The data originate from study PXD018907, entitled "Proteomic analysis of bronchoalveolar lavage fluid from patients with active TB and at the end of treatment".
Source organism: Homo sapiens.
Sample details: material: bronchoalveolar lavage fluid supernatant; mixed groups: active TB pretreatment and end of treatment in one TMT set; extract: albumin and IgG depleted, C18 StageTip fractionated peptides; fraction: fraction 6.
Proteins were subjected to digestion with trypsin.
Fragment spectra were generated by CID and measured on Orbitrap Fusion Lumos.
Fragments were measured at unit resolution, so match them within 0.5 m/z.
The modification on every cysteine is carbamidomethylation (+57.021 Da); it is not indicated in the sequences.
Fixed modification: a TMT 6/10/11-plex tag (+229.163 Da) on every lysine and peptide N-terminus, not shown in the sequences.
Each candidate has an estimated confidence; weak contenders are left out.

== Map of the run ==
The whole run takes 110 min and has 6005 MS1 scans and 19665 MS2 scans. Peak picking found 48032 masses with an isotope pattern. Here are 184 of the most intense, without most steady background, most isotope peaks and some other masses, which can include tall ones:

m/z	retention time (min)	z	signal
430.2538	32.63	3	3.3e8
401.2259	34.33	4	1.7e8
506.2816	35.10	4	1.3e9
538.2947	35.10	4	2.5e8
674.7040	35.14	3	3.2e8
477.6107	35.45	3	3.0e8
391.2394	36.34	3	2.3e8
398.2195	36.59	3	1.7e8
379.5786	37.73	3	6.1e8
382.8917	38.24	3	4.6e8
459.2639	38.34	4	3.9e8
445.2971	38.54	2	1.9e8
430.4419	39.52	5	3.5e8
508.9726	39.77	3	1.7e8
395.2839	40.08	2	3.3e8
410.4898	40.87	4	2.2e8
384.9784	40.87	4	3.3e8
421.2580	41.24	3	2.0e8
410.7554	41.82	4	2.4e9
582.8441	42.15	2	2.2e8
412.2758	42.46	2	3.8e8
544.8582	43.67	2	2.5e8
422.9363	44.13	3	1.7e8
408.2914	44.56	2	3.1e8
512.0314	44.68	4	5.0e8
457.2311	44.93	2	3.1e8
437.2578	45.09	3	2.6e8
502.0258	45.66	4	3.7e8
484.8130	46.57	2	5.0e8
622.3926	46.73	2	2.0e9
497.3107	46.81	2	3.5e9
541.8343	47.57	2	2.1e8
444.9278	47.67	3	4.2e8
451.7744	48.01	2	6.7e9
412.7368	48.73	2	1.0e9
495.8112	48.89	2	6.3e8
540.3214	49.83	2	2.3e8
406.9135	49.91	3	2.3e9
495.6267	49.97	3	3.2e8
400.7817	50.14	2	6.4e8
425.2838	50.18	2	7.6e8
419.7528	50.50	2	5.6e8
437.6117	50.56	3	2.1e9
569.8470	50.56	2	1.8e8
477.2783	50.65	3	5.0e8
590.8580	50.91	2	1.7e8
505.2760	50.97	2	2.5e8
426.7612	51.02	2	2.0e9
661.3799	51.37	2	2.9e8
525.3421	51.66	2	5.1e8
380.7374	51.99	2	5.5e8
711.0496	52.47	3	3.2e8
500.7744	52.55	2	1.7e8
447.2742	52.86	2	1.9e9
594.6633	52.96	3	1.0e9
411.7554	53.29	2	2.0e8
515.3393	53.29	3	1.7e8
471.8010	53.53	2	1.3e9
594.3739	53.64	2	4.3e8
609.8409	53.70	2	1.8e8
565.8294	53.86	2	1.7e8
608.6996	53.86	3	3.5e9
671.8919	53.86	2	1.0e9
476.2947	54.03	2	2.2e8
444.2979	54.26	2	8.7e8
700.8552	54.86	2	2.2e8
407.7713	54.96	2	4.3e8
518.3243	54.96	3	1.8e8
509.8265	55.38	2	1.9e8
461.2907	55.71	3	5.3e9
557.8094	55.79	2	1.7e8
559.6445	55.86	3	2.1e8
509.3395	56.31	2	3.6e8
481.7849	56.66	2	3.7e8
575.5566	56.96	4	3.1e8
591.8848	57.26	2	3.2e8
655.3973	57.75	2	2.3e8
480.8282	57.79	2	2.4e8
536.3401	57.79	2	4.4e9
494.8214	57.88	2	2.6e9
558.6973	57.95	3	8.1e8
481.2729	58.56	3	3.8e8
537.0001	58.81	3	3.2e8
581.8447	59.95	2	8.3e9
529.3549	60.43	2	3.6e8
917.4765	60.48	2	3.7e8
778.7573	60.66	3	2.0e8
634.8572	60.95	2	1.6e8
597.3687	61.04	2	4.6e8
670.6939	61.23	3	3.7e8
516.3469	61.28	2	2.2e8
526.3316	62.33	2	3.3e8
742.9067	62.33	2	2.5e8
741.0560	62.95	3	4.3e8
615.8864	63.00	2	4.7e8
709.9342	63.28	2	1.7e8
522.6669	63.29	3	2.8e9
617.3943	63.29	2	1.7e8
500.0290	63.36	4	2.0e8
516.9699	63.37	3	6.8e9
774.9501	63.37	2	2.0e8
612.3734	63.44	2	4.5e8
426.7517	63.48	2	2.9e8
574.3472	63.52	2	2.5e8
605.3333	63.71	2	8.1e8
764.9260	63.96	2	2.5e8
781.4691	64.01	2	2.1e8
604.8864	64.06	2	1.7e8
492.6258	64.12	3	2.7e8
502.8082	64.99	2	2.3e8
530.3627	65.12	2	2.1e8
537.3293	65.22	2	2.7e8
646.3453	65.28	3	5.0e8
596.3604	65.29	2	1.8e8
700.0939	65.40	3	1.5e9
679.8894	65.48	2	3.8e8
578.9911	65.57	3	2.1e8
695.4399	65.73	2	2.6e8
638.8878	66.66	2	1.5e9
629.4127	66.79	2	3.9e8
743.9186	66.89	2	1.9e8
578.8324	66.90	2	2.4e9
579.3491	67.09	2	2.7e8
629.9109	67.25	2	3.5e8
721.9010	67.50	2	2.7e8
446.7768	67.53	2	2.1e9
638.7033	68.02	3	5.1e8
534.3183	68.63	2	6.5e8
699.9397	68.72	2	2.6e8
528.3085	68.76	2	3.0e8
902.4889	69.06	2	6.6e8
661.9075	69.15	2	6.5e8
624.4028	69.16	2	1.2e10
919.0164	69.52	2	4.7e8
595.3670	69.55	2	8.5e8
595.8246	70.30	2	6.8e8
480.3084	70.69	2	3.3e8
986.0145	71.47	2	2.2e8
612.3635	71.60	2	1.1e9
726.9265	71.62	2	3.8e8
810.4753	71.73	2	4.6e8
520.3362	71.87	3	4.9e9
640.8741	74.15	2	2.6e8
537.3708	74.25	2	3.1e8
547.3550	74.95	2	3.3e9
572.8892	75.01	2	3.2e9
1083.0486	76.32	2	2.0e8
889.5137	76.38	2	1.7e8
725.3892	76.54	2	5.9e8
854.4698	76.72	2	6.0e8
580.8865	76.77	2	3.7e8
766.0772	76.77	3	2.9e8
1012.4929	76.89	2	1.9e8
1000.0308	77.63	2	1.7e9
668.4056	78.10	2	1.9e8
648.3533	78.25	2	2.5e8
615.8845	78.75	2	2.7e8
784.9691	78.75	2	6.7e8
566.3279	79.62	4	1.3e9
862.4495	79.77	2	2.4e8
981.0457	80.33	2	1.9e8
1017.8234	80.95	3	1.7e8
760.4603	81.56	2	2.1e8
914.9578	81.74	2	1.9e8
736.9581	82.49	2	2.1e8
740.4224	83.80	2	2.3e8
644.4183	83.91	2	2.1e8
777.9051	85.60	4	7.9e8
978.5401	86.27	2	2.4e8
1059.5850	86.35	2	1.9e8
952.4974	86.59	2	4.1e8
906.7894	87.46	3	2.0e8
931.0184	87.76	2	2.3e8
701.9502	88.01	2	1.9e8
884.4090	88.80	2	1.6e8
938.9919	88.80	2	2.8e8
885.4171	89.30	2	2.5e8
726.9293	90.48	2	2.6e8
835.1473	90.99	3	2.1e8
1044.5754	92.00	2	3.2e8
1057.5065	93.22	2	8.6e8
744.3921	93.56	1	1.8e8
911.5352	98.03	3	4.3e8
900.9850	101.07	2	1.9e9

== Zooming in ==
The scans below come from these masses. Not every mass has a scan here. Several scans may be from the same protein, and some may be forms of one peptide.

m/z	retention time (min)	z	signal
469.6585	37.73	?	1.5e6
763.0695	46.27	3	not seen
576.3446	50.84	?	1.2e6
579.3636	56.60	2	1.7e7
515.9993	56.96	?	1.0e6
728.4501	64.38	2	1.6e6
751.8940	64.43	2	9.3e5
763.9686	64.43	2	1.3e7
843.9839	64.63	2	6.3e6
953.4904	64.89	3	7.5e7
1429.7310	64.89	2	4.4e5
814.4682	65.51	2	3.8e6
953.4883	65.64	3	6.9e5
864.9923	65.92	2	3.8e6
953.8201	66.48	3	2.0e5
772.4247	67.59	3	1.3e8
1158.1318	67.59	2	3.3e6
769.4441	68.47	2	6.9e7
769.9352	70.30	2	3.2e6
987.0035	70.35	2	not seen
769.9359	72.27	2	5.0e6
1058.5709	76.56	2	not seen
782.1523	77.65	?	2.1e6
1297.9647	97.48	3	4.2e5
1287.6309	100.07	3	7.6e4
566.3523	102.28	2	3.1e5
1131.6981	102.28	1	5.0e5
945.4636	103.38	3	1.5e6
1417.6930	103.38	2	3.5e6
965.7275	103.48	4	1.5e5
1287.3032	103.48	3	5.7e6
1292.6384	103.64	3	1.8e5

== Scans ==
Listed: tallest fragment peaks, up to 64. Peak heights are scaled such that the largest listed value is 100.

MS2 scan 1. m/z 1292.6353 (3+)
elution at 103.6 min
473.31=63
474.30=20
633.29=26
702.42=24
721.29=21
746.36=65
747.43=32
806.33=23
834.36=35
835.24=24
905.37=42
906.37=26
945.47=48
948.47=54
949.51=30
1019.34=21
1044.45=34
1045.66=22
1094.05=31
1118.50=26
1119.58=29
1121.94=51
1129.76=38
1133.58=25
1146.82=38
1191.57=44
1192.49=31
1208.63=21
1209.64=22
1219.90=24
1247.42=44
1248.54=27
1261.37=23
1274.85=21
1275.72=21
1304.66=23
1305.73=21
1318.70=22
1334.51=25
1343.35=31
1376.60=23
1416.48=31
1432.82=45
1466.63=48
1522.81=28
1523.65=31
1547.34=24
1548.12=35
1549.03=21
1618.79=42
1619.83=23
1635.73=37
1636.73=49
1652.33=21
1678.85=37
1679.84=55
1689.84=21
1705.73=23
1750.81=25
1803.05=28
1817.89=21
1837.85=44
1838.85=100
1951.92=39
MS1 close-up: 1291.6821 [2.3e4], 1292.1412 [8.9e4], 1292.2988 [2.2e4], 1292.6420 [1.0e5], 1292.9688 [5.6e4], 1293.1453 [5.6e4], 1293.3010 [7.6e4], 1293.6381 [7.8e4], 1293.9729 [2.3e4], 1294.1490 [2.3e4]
Proposed peptide: YLCGAH(ox)SDGQLQEGSPIQAWQLFVNEESTIPR, probability 30%; or YLCGAHSDGQLQEGSP(ox)IQAWQLFVNEESTIPR, probability 5%
The peaks do not settle the modification site.
From: Polymeric immunoglobulin receptor (PIGR, P01833), if the peptide is right
Annotation (best match): y8^2 473.31; y6 702.42; y8 945.47; y9 1044.45; b18^2 1094.05; b19^2 1129.76; y10 1191.57; y10 iso1 1192.49; y11 1304.66; y11 iso1 1305.73; b10 1334.51; b22^2 1343.35; b23^2 1416.48; y12 1432.82; b24^2 1466.63; b25^2 1523.65; y13 1618.79; y13 iso1 1619.83; b27^2 1652.33; y14 1689.84; b30^2 1803.05; y15 1817.89

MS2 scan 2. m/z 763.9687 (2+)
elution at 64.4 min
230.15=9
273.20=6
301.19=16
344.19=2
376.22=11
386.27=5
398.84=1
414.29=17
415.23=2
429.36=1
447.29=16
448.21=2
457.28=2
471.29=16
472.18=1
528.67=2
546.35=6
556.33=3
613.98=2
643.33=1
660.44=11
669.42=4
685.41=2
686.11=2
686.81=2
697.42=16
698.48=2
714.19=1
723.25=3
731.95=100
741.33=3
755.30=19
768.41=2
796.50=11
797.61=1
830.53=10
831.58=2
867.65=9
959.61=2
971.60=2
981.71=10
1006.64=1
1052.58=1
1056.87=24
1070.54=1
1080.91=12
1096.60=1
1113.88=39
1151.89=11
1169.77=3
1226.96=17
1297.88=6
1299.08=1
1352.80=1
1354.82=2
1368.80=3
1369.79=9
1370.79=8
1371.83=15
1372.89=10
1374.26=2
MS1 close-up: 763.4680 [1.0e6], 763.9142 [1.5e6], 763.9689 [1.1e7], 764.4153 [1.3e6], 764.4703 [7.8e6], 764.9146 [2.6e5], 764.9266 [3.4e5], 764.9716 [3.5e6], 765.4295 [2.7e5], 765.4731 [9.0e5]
Proposed peptide: ALGPEVANVAK, probability 99%
From: Polymeric immunoglobulin receptor (PIGR, P01833)
Annotation: a1 273.20; b1 301.19; y1 376.22; a2 386.27; b2 414.29; b2 iso1 415.23; y2 447.29; y2 iso1 448.21; b3 471.29; b3 iso1 472.18; y3 546.35; y4 660.44; a5 669.42; b5 697.42; b5 iso1 698.48; precursor-H2O^2 755.30; b6 796.50; b6 iso1 797.61; y6 830.53; y6 iso1 831.58; b7 867.65; b8 981.71; y8 1056.87; y9 1113.88; b10 1151.89; y10 1226.96

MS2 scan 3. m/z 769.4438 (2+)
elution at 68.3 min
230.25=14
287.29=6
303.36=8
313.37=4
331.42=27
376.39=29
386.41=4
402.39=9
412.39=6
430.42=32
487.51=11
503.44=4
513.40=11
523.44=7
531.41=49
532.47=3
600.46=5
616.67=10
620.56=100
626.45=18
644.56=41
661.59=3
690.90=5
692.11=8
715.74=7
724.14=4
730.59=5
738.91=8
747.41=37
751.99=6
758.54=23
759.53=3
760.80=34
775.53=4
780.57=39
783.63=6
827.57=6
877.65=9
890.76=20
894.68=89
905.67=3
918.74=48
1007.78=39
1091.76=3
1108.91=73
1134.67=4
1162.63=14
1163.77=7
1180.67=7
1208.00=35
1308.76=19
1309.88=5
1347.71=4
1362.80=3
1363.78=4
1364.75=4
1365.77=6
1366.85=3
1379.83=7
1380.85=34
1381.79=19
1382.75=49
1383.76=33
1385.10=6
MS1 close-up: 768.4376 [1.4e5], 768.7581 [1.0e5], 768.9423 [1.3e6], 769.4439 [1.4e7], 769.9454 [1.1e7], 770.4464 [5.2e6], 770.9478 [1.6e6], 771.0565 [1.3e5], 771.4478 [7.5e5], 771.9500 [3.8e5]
Proposed peptide: TVTINCPFK, probability 99%
From: Polymeric immunoglobulin receptor (PIGR, P01833)
Annotation: a1 303.36; b1 331.42; y1 376.39; a2 402.39; b2-H2O 412.39; b2 430.42; a3 503.44; b3-H2O 513.40; y2 523.44; b3 531.41; b3 iso1 532.47; a4 616.67; y3 620.56; b4-H2O 626.45; b4 644.56; a5 730.59; b5 758.54; b5 iso1 759.53; precursor-H2O^2 760.80; y4 780.57; y5-NH3 877.65; a6 890.76; y5 894.68; b6 918.74; y6 1007.78; y7-NH3 1091.76; y7 1108.91; a8 1134.67; b8 1162.63; b8 iso1 1163.77; y8 1208.00

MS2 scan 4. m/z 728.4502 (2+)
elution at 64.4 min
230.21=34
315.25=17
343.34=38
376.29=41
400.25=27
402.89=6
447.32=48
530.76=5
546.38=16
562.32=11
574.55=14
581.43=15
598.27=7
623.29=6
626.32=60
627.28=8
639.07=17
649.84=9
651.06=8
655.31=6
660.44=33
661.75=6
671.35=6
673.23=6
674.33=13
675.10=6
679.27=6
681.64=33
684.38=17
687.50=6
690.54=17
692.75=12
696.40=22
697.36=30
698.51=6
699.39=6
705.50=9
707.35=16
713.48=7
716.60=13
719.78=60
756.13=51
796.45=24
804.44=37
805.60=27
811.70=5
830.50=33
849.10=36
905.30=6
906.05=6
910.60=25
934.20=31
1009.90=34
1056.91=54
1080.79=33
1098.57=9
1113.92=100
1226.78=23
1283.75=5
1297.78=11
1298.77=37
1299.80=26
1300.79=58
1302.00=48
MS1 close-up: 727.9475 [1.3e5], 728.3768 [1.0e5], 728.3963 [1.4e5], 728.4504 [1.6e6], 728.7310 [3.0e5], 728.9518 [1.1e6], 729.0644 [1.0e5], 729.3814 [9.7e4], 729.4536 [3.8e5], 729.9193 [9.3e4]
Against scan 2, the neutral mass is about 71.04 Da lighter. Recurring here: that scan's y1, y2, y3, y4, y6, y8 and y9. Shifted by that mass: that scan's b2 to 343.34 (b1 here), b3 to 400.25 (b2 here), b5 to 626.32 (b4 here), b7 to 796.45 (b6 here), b8 to 910.60 (b7 here).
Proposed peptide: LGPEVANVAK, probability 99%
From: Polymeric immunoglobulin receptor (PIGR, P01833)
Annotation: a1 315.25; b1 343.34; y1 376.29; b2 400.25; y2 447.32; y3 546.38; a4 598.27; b4 626.32; b4 iso1 627.28; y4 660.44; b5-H2O 707.35; y5-H2O 713.48; precursor-H2O^2 719.78; b6 796.45; y6 830.50; b7 910.60; y8 1056.91; b9 1080.79; y9 1113.92

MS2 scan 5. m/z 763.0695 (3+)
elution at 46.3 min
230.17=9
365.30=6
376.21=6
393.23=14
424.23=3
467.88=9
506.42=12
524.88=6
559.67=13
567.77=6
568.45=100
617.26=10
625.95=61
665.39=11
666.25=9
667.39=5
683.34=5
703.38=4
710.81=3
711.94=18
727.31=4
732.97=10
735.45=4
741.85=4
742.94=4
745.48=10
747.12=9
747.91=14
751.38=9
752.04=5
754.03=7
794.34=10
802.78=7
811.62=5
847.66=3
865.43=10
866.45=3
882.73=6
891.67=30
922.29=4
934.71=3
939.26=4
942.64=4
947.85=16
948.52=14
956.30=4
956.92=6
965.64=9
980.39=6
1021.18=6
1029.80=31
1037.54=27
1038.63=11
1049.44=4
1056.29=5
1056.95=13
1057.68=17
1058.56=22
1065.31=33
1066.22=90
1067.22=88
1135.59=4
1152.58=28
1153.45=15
Proposed peptide: YLCQAGDDSNSNKK, probability 99%
From: Polymeric immunoglobulin receptor (PIGR, P01833)
Annotation: a1 365.30; y1 376.21; b1 393.23; y4^2 467.88; b2 506.42; y5^2 524.88; b8-H2O^2 567.77; y6^2 568.45; y7^2 625.95; y8^2 683.34; y9^2 or b11-H2O^2 711.94; b4 794.34; y11^2 811.62; y3 847.66; b5 865.43; b5 iso1 866.45; y12^2 891.67; y4 934.71; b7 1037.54; b7 iso1 1038.63; b8 1152.58; b8 iso1 1153.45

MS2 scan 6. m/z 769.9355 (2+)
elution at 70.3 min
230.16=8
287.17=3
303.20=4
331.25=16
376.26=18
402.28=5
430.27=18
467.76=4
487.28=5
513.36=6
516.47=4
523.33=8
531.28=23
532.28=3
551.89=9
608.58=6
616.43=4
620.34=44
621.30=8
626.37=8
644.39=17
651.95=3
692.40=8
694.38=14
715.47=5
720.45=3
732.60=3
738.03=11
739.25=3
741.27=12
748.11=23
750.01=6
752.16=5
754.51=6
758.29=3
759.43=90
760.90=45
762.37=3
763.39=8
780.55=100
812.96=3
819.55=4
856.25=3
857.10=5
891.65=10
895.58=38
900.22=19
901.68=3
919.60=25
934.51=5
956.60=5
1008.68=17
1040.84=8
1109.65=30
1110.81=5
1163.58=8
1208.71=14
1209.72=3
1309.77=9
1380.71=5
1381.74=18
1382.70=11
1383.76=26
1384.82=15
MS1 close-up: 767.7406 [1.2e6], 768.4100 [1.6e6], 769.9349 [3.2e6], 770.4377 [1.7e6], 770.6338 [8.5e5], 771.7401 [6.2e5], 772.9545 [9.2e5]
Against scan 3, this peptide measures about 0.98 Da heavier. Shared peaks include that scan's b1, b2, b3, b4, y1, y2, y3 and y4.
Proposed peptide: TVTIN(deam)CPFK, probability 99%
From: Polymeric immunoglobulin receptor (PIGR, P01833)
Annotation: a1 303.20; b1 331.25; y1 376.26; a2 402.28; b2 430.27; b3-H2O 513.36; y2 523.33; b3 531.28; b3 iso1 532.28; a4 616.43; y3 620.34; y3 iso1 621.30; b4-H2O 626.37; b4 644.39; b5-H2O 741.27; b5 759.43; precursor-H2O^2 760.90; y4-H2O 762.37; y4-NH3 763.39; y4 780.55; y5 895.58; b6-H2O 901.68; b6 919.60; y6 1008.68; y7 1109.65; y7 iso1 1110.81; b8 1163.58; y8 1208.71; y8 iso1 1209.72

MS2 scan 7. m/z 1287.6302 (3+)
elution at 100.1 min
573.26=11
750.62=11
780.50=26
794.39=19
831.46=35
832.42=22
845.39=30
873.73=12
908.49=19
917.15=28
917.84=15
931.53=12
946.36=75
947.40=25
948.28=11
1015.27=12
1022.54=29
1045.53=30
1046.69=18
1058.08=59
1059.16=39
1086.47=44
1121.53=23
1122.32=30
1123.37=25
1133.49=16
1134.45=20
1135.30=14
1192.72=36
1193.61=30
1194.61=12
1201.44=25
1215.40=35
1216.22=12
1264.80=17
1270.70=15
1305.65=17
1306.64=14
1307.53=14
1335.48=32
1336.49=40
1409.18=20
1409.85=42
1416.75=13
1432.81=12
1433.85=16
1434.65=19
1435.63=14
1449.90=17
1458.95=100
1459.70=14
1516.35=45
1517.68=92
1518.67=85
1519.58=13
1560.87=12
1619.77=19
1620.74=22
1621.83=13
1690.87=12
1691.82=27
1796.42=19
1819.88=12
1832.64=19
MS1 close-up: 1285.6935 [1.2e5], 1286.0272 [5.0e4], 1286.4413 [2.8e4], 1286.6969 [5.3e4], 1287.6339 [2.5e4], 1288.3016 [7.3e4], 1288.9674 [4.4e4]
Proposed peptide: YLCGAHSDGQLQEGSPIQAWQLFVN(deam)EESTIPR, probability 95%
From: Polymeric immunoglobulin receptor (PIGR, P01833)
Annotation: y5 573.26; b12^2 780.50; b5 794.39; y7 831.46; y7 iso1 832.42; b13^2 845.39; b14^2 873.73; b15^2 917.15; b6 931.53; y8 946.36; y8 iso1 947.40; y17^2 1015.27; y9 1045.53; y9 iso1 1046.69; b18^2 1086.47; b19^2 1121.53; b8 1133.49; y10 1192.72; y10 iso1 1193.61; y11 1305.65; y11 iso1 1306.64; b22^2 1335.48; y23^2 1336.49; b23^2 1409.18; y12-NH3 1416.75; y12 1433.85; y28-H2O^2 1560.87; y13 1619.77; y13 iso1 1620.74; y14 1690.87

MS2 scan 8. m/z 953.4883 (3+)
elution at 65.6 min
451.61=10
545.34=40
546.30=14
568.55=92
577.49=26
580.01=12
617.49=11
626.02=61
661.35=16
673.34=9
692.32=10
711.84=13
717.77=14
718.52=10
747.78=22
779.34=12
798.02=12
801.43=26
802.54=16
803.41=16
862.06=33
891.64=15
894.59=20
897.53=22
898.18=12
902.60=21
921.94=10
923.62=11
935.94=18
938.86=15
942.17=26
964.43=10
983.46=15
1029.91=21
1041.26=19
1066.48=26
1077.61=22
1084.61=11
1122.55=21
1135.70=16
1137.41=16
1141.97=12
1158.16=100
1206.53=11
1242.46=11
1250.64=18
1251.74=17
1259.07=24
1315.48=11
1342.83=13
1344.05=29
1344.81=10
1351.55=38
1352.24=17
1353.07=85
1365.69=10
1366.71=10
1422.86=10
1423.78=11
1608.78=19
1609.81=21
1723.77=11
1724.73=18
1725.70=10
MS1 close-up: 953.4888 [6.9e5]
Relative to scan 5, the neutral mass is about 571.26 Da heavier. Shared peaks include scan 5's y6^2, y7^2 and y12^2. Shifted by that mass: scan 5's b1 to 964.43 (b7 here), b2 to 1077.61 (b8 here), b7 to 1608.78 (b13 here), b8 to 1723.77 (b14 here).
Proposed peptide: LSDAGQYLCQAGDDSNSNKK, probability 99%
From: Polymeric immunoglobulin receptor (PIGR, P01833)
Annotation: b3 545.34; b3 iso1 546.30; y6^2 568.55; y7^2 626.02; b5 673.34; b6 801.43; b6 iso1 802.54; y12^2 891.64; b7 964.43; b8 1077.61; y15-H2O^2 1084.61; y16^2 1122.55; y6 1135.70; b19^2 1242.46; y7 1250.64; y7 iso1 1251.74; b10 or y8 1365.69; y9 1422.86; b13 1608.78; b13 iso1 1609.81; b14 1723.77

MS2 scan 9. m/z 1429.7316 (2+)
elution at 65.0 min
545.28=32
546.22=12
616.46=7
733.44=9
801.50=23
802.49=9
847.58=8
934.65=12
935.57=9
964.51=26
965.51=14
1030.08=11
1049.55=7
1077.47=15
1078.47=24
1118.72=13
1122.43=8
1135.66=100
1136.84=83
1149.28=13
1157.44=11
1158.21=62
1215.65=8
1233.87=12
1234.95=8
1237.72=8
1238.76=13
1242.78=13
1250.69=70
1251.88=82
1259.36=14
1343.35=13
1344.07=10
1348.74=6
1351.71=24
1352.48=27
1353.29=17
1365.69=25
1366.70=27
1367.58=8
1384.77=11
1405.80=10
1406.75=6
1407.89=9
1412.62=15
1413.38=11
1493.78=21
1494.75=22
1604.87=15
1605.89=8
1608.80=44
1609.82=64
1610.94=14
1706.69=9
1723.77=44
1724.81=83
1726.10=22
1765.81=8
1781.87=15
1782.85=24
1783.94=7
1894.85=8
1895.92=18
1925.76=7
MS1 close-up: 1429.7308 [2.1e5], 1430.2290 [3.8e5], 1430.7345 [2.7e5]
The same neutral mass as scan 8, in a different charge state. Shared peaks include that scan's b6, b7, b8, b13, b14, y6, y7 and y16^2.
Proposed peptide: LSDAGQYLCQAGDDSNSNKK, probability 99%
From: Polymeric immunoglobulin receptor (PIGR, P01833)
Annotation: b3 545.28; b3 iso1 546.22; b4 616.46; y2 733.44; b6 801.50; b6 iso1 802.49; y3 847.58; y4 934.65; y4 iso1 935.57; b7 964.51; b7 iso1 965.51; a8 1049.55; b8 1077.47; y6-NH3 1118.72; y16^2 1122.43; y6 1135.66; y6 iso1 1136.84; b9 1237.72; y7 1250.69; y8 or b10 1365.69; y9-NH3 1405.80; y9-NH3 iso1 1406.75; y10 1493.78; y10 iso1 1494.75; y11-NH3 1604.87; y11-NH3 iso1 1605.89; b13 1608.80; b14-NH3 1706.69; b14 1723.77; y12 1781.87; a15 1782.85; y13 1894.85

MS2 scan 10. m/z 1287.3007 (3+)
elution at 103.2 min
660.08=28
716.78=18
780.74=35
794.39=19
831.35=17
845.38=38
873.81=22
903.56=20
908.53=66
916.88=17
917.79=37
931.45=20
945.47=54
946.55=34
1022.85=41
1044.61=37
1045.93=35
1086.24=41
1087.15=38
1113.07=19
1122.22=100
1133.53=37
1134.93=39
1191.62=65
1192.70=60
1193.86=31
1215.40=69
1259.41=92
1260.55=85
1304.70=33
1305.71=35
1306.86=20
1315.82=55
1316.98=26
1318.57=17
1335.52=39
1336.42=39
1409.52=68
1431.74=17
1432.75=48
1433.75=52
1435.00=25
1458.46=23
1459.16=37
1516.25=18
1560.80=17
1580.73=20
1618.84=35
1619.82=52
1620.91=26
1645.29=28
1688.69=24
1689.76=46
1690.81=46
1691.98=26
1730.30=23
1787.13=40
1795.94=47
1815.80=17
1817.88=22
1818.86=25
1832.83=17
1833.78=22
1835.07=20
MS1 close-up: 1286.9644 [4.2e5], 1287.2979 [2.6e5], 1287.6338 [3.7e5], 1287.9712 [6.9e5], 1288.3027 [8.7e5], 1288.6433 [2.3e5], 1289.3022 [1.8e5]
Against scan 7, the neutral mass is about 0.99 Da lighter. Shared peaks include that scan's b5, b6, b8, b15^2, b18^2 and y7.
Proposed peptide: YLCGAHSDGQLQEGSPIQAWQLFVNEESTIPR, probability 99%
From: Polymeric immunoglobulin receptor (PIGR, P01833)
Annotation: b10^2 660.08; b11^2 or y12^2 716.78; b5 794.39; y7 831.35; b13^2 or y14^2 845.38; a6 903.56; b15^2 916.88; b6 931.45; y8 945.47; y8 iso1 946.55; y27^3 1022.85; y9 1044.61; b18^2 1086.24; b8 1133.53; y10 1191.62; y10 iso1 1192.70; y21^2 1215.40; y11 1304.70; b10 1318.57; b22^2 or y23^2 1335.52; b11 1431.74; y12 1432.75; y12 iso1 1433.75; b24^2 1458.46; y13 1618.84; b13 1688.69; y14 1689.76; y14 iso1 1690.81; b15-NH3 1815.80; y15 1817.88; y15 iso1 1818.86; b15 1832.83; b15 iso1 1833.78

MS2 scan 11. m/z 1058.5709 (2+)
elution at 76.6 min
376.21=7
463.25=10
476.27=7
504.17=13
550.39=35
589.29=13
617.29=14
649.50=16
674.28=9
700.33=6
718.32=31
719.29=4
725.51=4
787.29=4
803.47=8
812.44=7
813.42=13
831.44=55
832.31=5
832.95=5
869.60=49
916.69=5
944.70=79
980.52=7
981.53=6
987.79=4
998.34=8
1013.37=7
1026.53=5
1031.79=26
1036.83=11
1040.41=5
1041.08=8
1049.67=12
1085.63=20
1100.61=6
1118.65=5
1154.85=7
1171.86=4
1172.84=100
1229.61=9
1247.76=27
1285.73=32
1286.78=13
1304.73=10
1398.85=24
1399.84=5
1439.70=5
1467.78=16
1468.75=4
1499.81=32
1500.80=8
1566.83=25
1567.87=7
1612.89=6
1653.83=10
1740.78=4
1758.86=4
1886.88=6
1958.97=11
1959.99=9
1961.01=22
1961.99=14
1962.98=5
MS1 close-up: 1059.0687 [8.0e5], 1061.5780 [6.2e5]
Proposed peptide: GGCITLISSEGYVSSK, probability 99%
From: Polymeric immunoglobulin receptor (PIGR, P01833)
Annotation: y1 376.21; y2 463.25; a3 476.27; b3 504.17; y3 550.39; a4 589.29; b4 617.29; y4 649.50; b5-H2O 700.33; b5 718.32; b5 iso1 719.29; a6 803.47; y5 812.44; b6-H2O 813.42; b6 831.44; b6 iso1 832.31; y6 869.60; a7 916.69; b7 944.70; y7-H2O 980.52; y7 998.34; b8 1031.79; precursor-H2O^2 1049.67; y8 1085.63; b9-H2O 1100.61; b9 1118.65; y9 1172.84; b10-H2O 1229.61; b10 1247.76; y10 1285.73; b11 1304.73; y11 1398.85; y11 iso1 1399.84; a12 1439.70; b12 1467.78; b12 iso1 1468.75; y12 1499.81; y12 iso1 1500.80; b13 1566.83; b13 iso1 1567.87; y13 1612.89; b14 1653.83; b15 1740.78

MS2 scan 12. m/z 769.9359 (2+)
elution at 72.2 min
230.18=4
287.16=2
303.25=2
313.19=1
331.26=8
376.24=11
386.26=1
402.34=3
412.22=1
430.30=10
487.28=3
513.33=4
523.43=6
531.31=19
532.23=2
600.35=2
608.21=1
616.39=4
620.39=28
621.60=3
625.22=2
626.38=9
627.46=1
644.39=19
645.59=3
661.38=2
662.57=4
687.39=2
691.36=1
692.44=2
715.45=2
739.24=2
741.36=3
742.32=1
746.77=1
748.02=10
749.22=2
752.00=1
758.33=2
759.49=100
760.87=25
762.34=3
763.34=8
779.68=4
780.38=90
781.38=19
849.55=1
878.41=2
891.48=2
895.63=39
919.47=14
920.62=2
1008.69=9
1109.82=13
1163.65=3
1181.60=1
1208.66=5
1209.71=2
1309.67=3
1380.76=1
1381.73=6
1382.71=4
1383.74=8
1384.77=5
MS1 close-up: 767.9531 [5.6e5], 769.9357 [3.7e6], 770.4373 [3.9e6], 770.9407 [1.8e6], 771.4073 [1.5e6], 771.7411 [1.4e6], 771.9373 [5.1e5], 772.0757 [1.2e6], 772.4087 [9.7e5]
Same precursor as scan 6, but 2 min later. Shared peaks include that scan's b8, y1, y2, y3, y4, y5, y6 and y8.
Proposed peptide: TVTIN(deam)CPFK, probability 99%
From: Polymeric immunoglobulin receptor (PIGR, P01833)
Annotation: a1 303.25; b1 331.26; y1 376.24; a2 402.34; b2 430.30; b3-H2O 513.33; y2 523.43; b3 531.31; b3 iso1 532.23; a4 616.39; y3 620.39; b4-H2O 626.38; b4-H2O iso1 627.46; b4 644.39; b4 iso1 645.59; b5-H2O 741.36; b5-H2O iso1 742.32; b5 759.49; precursor-H2O^2 760.87; y4-H2O 762.34; y4-NH3 763.34; y4 780.38; y4 iso1 781.38; y5 895.63; b6 919.47; b6 iso1 920.62; y6 1008.69; b8 1163.65; y8 1208.66; y8 iso1 1209.71

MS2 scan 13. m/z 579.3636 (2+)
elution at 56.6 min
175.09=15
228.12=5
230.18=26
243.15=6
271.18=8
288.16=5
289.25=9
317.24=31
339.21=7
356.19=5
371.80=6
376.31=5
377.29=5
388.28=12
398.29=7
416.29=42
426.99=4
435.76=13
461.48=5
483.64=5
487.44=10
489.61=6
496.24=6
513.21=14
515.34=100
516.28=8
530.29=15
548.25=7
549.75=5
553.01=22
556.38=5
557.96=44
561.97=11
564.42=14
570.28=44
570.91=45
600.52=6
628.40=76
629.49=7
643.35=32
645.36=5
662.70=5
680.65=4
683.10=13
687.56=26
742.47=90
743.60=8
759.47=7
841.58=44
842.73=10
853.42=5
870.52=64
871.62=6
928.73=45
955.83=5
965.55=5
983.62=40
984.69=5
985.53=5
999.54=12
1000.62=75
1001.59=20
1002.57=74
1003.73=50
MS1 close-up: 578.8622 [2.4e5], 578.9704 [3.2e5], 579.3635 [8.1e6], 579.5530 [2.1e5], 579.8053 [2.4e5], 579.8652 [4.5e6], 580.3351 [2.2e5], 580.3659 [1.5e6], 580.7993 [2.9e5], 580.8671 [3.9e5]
Proposed peptide: SVVINQLR, probability 99%
From: Polymeric immunoglobulin receptor (PIGR, P01833)
Annotation: y1 175.09; y2-NH3 271.18; y2 288.16; a1 289.25; b1 317.24; a2 388.28; y3 or b2 416.29; a3 487.44; y4-NH3 513.21; b3 515.34; b3 iso1 516.28; y4 530.29; precursor-H2O^2 570.28; a4 600.52; b4 628.40; b4 iso1 629.49; y5 643.35; y6 742.47; y6 iso1 743.60; y7 841.58; y7 iso1 842.73; b6-NH3 853.42; b6 870.52; b6 iso1 871.62; b7-H2O 965.55; b7 983.62; b7 iso1 984.69

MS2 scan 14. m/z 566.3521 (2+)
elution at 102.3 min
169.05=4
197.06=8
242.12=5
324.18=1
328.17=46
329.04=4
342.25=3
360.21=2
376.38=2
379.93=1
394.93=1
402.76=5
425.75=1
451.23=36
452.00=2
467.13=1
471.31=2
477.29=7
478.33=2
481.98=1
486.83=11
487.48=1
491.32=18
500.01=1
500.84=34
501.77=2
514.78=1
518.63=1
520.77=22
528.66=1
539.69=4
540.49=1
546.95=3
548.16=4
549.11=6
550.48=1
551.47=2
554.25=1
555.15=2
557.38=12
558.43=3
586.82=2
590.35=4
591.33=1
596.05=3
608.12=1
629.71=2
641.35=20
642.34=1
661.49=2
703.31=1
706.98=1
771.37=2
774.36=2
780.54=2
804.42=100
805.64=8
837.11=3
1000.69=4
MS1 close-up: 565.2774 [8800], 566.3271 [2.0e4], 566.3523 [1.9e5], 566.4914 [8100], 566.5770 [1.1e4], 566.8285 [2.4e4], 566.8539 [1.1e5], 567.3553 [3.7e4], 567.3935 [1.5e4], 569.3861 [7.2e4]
Proposed peptide: QIGLYPVL, probability 99%
From: Polymeric immunoglobulin receptor (PIGR, P01833)
Annotation: y3 328.17; y4 491.32; precursor-H2O^2 557.38; b4 641.35; b4 iso1 642.34; b5 804.42; b7 1000.69

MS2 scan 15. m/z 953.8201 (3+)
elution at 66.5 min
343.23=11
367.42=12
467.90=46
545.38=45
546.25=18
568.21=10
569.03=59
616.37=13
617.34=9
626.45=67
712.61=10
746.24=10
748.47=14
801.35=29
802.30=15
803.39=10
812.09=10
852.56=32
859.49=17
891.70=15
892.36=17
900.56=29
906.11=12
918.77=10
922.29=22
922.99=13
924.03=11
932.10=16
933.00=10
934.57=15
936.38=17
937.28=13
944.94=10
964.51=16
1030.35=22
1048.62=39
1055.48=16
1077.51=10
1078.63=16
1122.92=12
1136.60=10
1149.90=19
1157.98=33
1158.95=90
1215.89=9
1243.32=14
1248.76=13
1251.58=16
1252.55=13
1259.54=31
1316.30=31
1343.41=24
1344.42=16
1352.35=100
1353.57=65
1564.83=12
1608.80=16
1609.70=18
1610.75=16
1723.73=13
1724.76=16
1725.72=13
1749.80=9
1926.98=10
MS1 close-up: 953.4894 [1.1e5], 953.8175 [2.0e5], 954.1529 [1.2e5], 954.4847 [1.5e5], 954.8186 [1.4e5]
Against scan 9, this peptide measures about 0.99 Da heavier. The peaks in common include scan 9's b4, b6, b7, b8, b13, b14, y4 and y16^2.
Proposed peptide: LSDAGQYLCQAGDDSN(deam)SNKK, probability 90%; or LSDAGQYLCQAGDDSNSN(deam)KK, probability 5%
The peaks do not settle the modification site.
From: Polymeric immunoglobulin receptor (PIGR, P01833)
Annotation (best match): b1 343.23; y2^2 367.42; y4^2 467.90; b3 545.38; b3 iso1 546.25; y6^2 569.03; b4 616.37; y7^2 626.45; y9^2 712.61; b6 801.35; b6 iso1 802.30; y11^2 812.09; y12^2 892.36; b15^2 906.11; y4 934.57; b7 964.51; y14^2 1030.35; b8 1077.51; y16^2 1122.92; y6 1136.60; y17^2 1157.98; y18^2 1215.89; y7 1251.58; y7 iso1 1252.55; y19^2 1259.54; b13 1608.80; b13 iso1 1609.70; b14 1723.73; b14 iso1 1724.76

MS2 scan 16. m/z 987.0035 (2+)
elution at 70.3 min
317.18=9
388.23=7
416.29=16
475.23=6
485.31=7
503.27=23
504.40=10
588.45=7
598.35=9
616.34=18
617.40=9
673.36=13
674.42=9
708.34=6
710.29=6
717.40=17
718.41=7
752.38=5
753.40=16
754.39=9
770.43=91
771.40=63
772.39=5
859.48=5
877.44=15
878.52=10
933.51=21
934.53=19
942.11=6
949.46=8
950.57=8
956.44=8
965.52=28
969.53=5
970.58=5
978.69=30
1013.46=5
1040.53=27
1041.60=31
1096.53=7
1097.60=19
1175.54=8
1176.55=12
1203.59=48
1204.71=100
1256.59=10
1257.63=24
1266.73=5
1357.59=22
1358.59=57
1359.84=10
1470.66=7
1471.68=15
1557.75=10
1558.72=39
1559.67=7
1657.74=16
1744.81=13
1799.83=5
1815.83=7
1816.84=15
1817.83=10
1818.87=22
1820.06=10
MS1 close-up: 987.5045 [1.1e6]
Proposed peptide: SVSITCYYPPTSVNR, probability 99%
From: Polymeric immunoglobulin receptor (PIGR, P01833)
Annotation: b1 317.18; b2 416.29; y4 475.23; b3-H2O 485.31; b3 503.27; b3 iso1 504.40; a4 588.45; b4-H2O 598.35; b4 616.34; b4 iso1 617.40; y6 673.36; b5 717.40; b5 iso1 718.41; y7-H2O 752.38; y7-NH3 753.40; y7-NH3 iso1 754.39; y7 770.43; b6-H2O 859.48; b6 877.44; b6 iso1 878.52; y8 933.51; b7 1040.53; y9 1096.53; a8 1175.54; b8 1203.59; y10 1256.59; y11 1357.59; y12 1470.66; y13 1557.75

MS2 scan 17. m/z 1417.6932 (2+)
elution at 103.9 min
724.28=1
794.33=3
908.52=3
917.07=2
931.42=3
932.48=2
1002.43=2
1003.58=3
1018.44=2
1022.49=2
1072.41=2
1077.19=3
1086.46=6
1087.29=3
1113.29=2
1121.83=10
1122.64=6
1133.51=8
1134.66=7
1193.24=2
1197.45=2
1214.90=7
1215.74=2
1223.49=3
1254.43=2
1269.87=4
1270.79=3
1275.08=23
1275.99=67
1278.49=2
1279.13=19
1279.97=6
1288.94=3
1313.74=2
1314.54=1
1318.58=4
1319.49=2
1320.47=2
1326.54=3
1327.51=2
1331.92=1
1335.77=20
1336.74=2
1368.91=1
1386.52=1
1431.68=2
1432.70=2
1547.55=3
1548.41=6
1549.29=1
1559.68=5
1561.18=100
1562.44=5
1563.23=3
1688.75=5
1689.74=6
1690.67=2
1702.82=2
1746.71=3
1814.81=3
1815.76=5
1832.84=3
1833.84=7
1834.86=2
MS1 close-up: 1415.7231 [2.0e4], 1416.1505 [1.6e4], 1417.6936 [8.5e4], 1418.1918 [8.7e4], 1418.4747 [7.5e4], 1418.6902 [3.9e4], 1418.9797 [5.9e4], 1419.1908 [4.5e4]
Against scan 10, this peptide measures about 1025.51 Da lighter. Shared peaks include scan 10's b5, b6, b8, b10, b11, b13 and b15.
Proposed peptide: YLCGAHSDGQLQEGSPIQAWQLF, probability 99%
From: Polymeric immunoglobulin receptor (PIGR, P01833)
Annotation: b5 794.33; b6 931.42; b6 iso1 932.48; b7 1018.44; b19^2 1121.83; b8 1133.51; b8 iso1 1134.66; b10 1318.58; b10 iso1 1319.49; b11 1431.68; b12 1559.68; b13 1688.75; b13 iso1 1689.74; b15-H2O 1814.81; b15-NH3 1815.76; b15 1832.84

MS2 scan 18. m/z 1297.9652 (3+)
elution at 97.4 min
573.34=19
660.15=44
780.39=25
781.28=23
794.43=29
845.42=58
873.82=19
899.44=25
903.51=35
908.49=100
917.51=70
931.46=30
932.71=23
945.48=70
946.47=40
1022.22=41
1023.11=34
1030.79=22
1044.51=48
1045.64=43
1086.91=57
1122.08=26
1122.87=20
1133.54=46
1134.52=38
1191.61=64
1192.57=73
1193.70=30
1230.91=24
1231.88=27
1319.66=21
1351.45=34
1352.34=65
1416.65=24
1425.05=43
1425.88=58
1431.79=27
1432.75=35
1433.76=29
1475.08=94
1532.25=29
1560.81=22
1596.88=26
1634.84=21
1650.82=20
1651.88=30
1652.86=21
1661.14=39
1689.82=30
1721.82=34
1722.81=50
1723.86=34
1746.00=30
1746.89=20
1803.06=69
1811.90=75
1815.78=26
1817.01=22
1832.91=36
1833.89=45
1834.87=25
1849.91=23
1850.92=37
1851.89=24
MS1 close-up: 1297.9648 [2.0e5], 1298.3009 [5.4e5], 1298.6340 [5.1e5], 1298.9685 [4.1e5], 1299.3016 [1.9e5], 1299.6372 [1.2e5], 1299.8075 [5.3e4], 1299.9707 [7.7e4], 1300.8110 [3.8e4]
Against scan 10, this peptide measures about 31.99 Da heavier. The peaks in common include that scan's b6, b8, b11, b15, y8, y9, y10 and y12. Shifted by that mass: scan 10's y13 to 1650.82, y14 to 1721.82, y15 to 1849.91.
Proposed peptide: YLCGAHSDGQLQEGSPIQAW(diox)QLFVNEESTIPR, probability 90%
From: Polymeric immunoglobulin receptor (PIGR, P01833)
Annotation: y5 573.34; b12^2 780.39; b5 794.43; b14^2 873.82; b6 931.46; y8 945.48; y8 iso1 946.47; b17^2 1022.22; y17^2 1030.79; y9 1044.51; b8 1133.54; b8 iso1 1134.52; y10 1191.61; b20^2 or y21^2 1230.91; b22^2 or y23^2 1351.45; b23^2 1425.05; b11 1431.79; y12 1432.75; y12 iso1 1433.76; y13 1650.82; y14 1721.82; b15-NH3 1815.78; b15 1832.91; b15 iso1 1833.89; y15 1849.91

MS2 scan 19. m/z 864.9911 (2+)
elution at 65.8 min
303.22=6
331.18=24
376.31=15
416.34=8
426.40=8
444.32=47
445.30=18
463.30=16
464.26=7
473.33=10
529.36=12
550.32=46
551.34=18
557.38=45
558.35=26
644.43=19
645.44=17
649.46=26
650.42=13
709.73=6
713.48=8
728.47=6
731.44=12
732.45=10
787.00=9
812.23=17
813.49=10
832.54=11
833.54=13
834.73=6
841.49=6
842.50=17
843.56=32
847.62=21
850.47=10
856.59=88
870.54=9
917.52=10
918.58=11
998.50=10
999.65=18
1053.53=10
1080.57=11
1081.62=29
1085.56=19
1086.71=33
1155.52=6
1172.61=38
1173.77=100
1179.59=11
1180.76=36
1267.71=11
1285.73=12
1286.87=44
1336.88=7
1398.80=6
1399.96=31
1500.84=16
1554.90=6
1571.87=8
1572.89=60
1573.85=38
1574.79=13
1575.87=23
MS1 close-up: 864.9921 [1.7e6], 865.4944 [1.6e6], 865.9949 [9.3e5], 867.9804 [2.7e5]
Relative to scan 11, the neutral mass is about 387.16 Da lighter. Shared peaks include that scan's y2, y3, y4, y7, y8, y9, y10 and y11. Moved by the same mass: scan 11's b5 to 331.18 (b1 here), b6 to 444.32 (b2 here), b7 to 557.38 (b3 here), b8 to 644.43 (b4 here), b9 to 731.44 (b5 here).
Proposed peptide: TLISSEGYVSSK, probability 99%
From: Polymeric immunoglobulin receptor (PIGR, P01833)
Annotation: a1 303.22; b1 331.18; y1 376.31; a2 416.34; y6-H2O^2 or b2-H2O 426.40; b2 444.32; y2 463.30; a3 529.36; y3 550.32; y3 iso1 551.34; b3 557.38; b4 644.43; y4 649.46; y4 iso1 650.42; b5-H2O 713.48; b5 731.44; a6 832.54; b6-H2O 842.50; b7 917.52; y7 998.50; b8 1080.57; y8 1085.56; y9-NH3 1155.52; y9 1172.61; b9 1179.59; y10-H2O 1267.71; y10 1285.73; y11 1398.80

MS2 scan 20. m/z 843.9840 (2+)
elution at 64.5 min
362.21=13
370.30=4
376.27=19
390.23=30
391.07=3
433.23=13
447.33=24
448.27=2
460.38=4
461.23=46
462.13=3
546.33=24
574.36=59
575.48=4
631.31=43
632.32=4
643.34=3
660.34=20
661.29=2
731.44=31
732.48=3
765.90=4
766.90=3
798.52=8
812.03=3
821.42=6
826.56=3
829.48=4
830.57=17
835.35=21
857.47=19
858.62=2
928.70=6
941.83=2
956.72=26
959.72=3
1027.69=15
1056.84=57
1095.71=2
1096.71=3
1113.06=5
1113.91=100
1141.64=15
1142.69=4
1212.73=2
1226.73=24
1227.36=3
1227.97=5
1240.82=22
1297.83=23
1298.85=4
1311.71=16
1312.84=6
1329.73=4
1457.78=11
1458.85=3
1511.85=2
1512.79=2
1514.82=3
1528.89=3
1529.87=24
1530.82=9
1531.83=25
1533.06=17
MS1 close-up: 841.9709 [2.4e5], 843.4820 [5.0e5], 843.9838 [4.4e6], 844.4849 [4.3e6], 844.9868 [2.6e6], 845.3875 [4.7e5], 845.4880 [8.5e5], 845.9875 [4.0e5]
Against scan 2, this peptide measures about 160.03 Da heavier. Shared peaks include scan 2's y1, y2, y4, y6, y8, y9 and y10. Shifted by that mass: scan 2's b1 to 461.23 (b2 here), b2 to 574.36 (b3 here), b3 to 631.31 (b4 here), b5 to 857.47 (b6 here), b6 to 956.72 (b7 here).
Proposed peptide: CALGPEVANVAK, probability 99%
From: Polymeric immunoglobulin receptor (PIGR, P01833)
Annotation: a1 362.21; y1 376.27; b1 390.23; b1 iso1 391.07; a2 433.23; y2 447.33; y2 iso1 448.27; b2 461.23; b2 iso1 462.13; a3 or y3 546.33; b3 574.36; b3 iso1 575.48; b4 631.31; b4 iso1 632.32; y4-NH3 643.34; y4 660.34; y4 iso1 661.29; y5 731.44; y5 iso1 732.48; a6 829.48; y6 830.57; b6 857.47; b6 iso1 858.62; b7 956.72; y7 959.72; b8 1027.69; y8 1056.84; y9-H2O 1095.71; y9-NH3 1096.71; y9 1113.91; b9 1141.64; b9 iso1 1142.69; a10 1212.73; y10 1226.73; b10 1240.82; y11 1297.83; y11 iso1 1298.85; b11 1311.71; b11 iso1 1312.84

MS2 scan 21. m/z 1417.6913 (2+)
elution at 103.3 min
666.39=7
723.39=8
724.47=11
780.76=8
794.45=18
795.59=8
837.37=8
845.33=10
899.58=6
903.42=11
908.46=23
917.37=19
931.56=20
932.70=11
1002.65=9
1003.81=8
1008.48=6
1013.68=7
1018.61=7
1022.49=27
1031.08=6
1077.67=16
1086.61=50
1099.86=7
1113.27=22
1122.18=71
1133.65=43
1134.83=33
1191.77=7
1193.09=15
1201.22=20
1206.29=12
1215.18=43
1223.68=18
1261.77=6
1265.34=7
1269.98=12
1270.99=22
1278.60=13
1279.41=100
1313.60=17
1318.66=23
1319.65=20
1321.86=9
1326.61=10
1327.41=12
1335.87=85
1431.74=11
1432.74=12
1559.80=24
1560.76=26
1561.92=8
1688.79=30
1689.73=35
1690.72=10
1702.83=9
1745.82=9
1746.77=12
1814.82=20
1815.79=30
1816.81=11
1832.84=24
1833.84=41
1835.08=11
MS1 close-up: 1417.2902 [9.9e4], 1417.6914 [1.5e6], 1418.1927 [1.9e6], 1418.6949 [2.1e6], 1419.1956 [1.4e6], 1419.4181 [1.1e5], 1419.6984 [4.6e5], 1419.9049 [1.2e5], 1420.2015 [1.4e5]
Same precursor as scan 17. Recurring here: scan 17's b6, b7, b8, b10, b11, b12, b13 and b15.
Proposed peptide: YLCGAHSDGQLQEGSPIQAWQLF, probability 99%
From: Polymeric immunoglobulin receptor (PIGR, P01833)
Annotation: b3 666.39; b4 723.39; b5 794.45; b5 iso1 795.59; a6 903.42; b6 931.56; b6 iso1 932.70; y8 1002.65; b7 1018.61; b8 1133.65; b8 iso1 1134.83; b10 1318.66; b10 iso1 1319.65; b11 1431.74; b11 iso1 1432.74; b12 1559.80; b12 iso1 1560.76; b13 1688.79; b13 iso1 1689.73; b14 1745.82; b15-H2O 1814.82; b15-NH3 1815.79; b15-NH3 iso1 1816.81; b15 1832.84

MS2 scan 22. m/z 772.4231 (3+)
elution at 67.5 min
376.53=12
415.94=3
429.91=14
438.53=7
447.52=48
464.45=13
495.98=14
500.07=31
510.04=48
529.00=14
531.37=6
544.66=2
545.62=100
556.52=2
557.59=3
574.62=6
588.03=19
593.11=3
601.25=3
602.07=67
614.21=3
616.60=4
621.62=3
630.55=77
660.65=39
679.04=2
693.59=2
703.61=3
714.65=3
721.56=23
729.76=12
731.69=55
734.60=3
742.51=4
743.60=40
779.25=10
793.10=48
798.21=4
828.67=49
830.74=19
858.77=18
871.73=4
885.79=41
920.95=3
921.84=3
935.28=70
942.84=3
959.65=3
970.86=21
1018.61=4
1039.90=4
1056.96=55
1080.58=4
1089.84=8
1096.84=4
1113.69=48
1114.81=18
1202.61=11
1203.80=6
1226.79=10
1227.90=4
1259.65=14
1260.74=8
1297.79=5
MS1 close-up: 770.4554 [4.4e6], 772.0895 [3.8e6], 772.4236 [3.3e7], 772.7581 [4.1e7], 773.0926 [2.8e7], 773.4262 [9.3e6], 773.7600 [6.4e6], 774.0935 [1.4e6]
Compared with scan 20, this peptide measures about 628.29 Da heavier. Recurring here: scan 20's y1, y2, y4, y5, y6, y7, y8 and y10. Moved by the same mass: scan 20's b1 to 1018.61 (b7 here), b2 to 1089.84 (b8 here).
Proposed peptide: GSVTFHCALGPEVANVAK, probability 99%
From: Polymeric immunoglobulin receptor (PIGR, P01833)
Annotation: y1 376.53; y6^2 415.94; b6^2 429.91; y2 447.52; b7^2 510.04; y8^2 529.00; b8^2 545.62; b4-H2O 556.52; y9^2 557.59; b4 574.62; b9-H2O^2 593.11; b9^2 602.07; y10^2 614.21; b10-H2O^2 621.62; b10^2 630.55; y4 660.65; b11^2 679.04; a5 693.59; b5-H2O 703.61; y5-NH3 714.65; b5 721.56; y12^2 729.76; y5 731.69; b12-H2O^2 734.60; b12^2 743.60; b13^2 793.10; y13^2 798.21; b14^2 828.67; y6 830.74; b6 858.77; y14^2 871.73; b15^2 885.79; b16^2 935.28; y7 959.65; b17^2 970.86; b7 1018.61; y8 1056.96; b8 1089.84; y9-NH3 1096.84; y10 1226.79; y10 iso1 1227.90

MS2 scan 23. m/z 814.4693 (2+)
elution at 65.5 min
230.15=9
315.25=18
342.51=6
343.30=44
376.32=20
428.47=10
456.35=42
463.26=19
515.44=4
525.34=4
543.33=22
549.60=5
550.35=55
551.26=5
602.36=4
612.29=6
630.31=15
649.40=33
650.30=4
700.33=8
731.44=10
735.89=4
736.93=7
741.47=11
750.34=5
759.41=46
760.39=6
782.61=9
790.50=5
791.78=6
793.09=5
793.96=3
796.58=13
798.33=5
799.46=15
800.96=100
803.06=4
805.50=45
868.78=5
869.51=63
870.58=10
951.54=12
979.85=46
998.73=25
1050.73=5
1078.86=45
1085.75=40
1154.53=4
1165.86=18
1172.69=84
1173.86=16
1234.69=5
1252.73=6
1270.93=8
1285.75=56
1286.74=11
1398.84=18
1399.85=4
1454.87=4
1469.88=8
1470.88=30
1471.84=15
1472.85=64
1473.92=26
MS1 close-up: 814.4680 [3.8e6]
Compared with scan 19, the neutral mass is about 101.04 Da lighter. Shared peaks include that scan's y1, y2, y3, y4, y7, y8, y9 and y10. Moved by the same mass: scan 19's b2 to 343.30 (b1 here), b3 to 456.35 (b2 here), b4 to 543.33 (b3 here), b5 to 630.31 (b4 here), b9 to 1078.86 (b8 here).
Proposed peptide: LISSEGYVSSK, probability 99%
From: Polymeric immunoglobulin receptor (PIGR, P01833)
Annotation: a1 315.25; b1 343.30; y1 376.32; a2 428.47; b2 456.35; y2 463.26; a3 515.44; b3-H2O 525.34; b3 543.33; y3 550.35; y3 iso1 551.26; a4 602.36; b4-H2O 612.29; b4 630.31; y4 649.40; y4 iso1 650.30; a5 731.44; b5-H2O 741.47; b5 759.41; b5 iso1 760.39; b6-H2O 798.33; precursor-H2O^2 805.50; y6 869.51; y6 iso1 870.58; a7 951.54; y7 998.73; a8 1050.73; b8 1078.86; y8 1085.75; y9-H2O 1154.53; b9 1165.86; y9 1172.69; y9 iso1 1173.86; b10-H2O 1234.69; b10 1252.73; y10 1285.75; y10 iso1 1286.74

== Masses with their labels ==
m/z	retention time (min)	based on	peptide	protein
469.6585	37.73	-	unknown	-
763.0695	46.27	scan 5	YLCQAGDDSNSNKK	PIGR
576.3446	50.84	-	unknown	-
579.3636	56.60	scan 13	SVVINQLR	PIGR
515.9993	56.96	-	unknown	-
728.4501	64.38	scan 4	LGPEVANVAK	PIGR
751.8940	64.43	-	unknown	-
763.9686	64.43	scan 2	ALGPEVANVAK	PIGR
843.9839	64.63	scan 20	CALGPEVANVAK	PIGR
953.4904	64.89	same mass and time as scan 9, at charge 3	LSDAGQYLCQAGDDSNSNKK	PIGR
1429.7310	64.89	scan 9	LSDAGQYLCQAGDDSNSNKK	PIGR
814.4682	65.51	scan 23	LISSEGYVSSK	PIGR
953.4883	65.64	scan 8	LSDAGQYLCQAGDDSNSNKK	PIGR
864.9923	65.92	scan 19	TLISSEGYVSSK	PIGR
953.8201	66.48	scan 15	LSDAGQYLCQAGDDSN(deam)SNKK (site uncertain)	PIGR
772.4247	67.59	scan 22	GSVTFHCALGPEVANVAK	PIGR
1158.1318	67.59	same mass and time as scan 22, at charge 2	GSVTFHCALGPEVANVAK	PIGR
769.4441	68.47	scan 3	TVTINCPFK	PIGR
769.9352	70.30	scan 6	TVTIN(deam)CPFK	PIGR
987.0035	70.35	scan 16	SVSITCYYPPTSVNR	PIGR
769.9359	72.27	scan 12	TVTIN(deam)CPFK	PIGR
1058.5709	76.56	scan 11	GGCITLISSEGYVSSK	PIGR
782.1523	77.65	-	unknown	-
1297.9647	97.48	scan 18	YLCGAHSDGQLQEGSPIQAW(diox)QLFVNEESTIPR	PIGR
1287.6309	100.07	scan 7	YLCGAHSDGQLQEGSPIQAWQLFVN(deam)EESTIPR	PIGR
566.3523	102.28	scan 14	QIGLYPVL	PIGR
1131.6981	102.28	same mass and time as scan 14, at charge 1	QIGLYPVL	PIGR
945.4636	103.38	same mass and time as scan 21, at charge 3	YLCGAHSDGQLQEGSPIQAWQLF	PIGR
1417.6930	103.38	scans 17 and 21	YLCGAHSDGQLQEGSPIQAWQLF	PIGR
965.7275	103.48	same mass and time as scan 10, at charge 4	YLCGAHSDGQLQEGSPIQAWQLFVNEESTIPR	PIGR
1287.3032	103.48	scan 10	YLCGAHSDGQLQEGSPIQAWQLFVNEESTIPR	PIGR
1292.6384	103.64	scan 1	YLCGAH(ox)SDGQLQEGSPIQAWQLFVNEESTIPR (only a guess)	PIGR, if the peptide is right

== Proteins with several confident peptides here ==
- Scans 2, 3, 4, 5, 6, 7, 8, 9, 10, 11, 12, 13, 14, 15, 16, 17, 18, 19, 20, 21, 22 and 23: 15 peptides of Polymeric immunoglobulin receptor (PIGR, P01833). These scans cover residues 35-49, 62-77, 147-155, 168-175, 204-231, 251-268 and 323-354 of its 764 residues. Scan 1 may belong here too.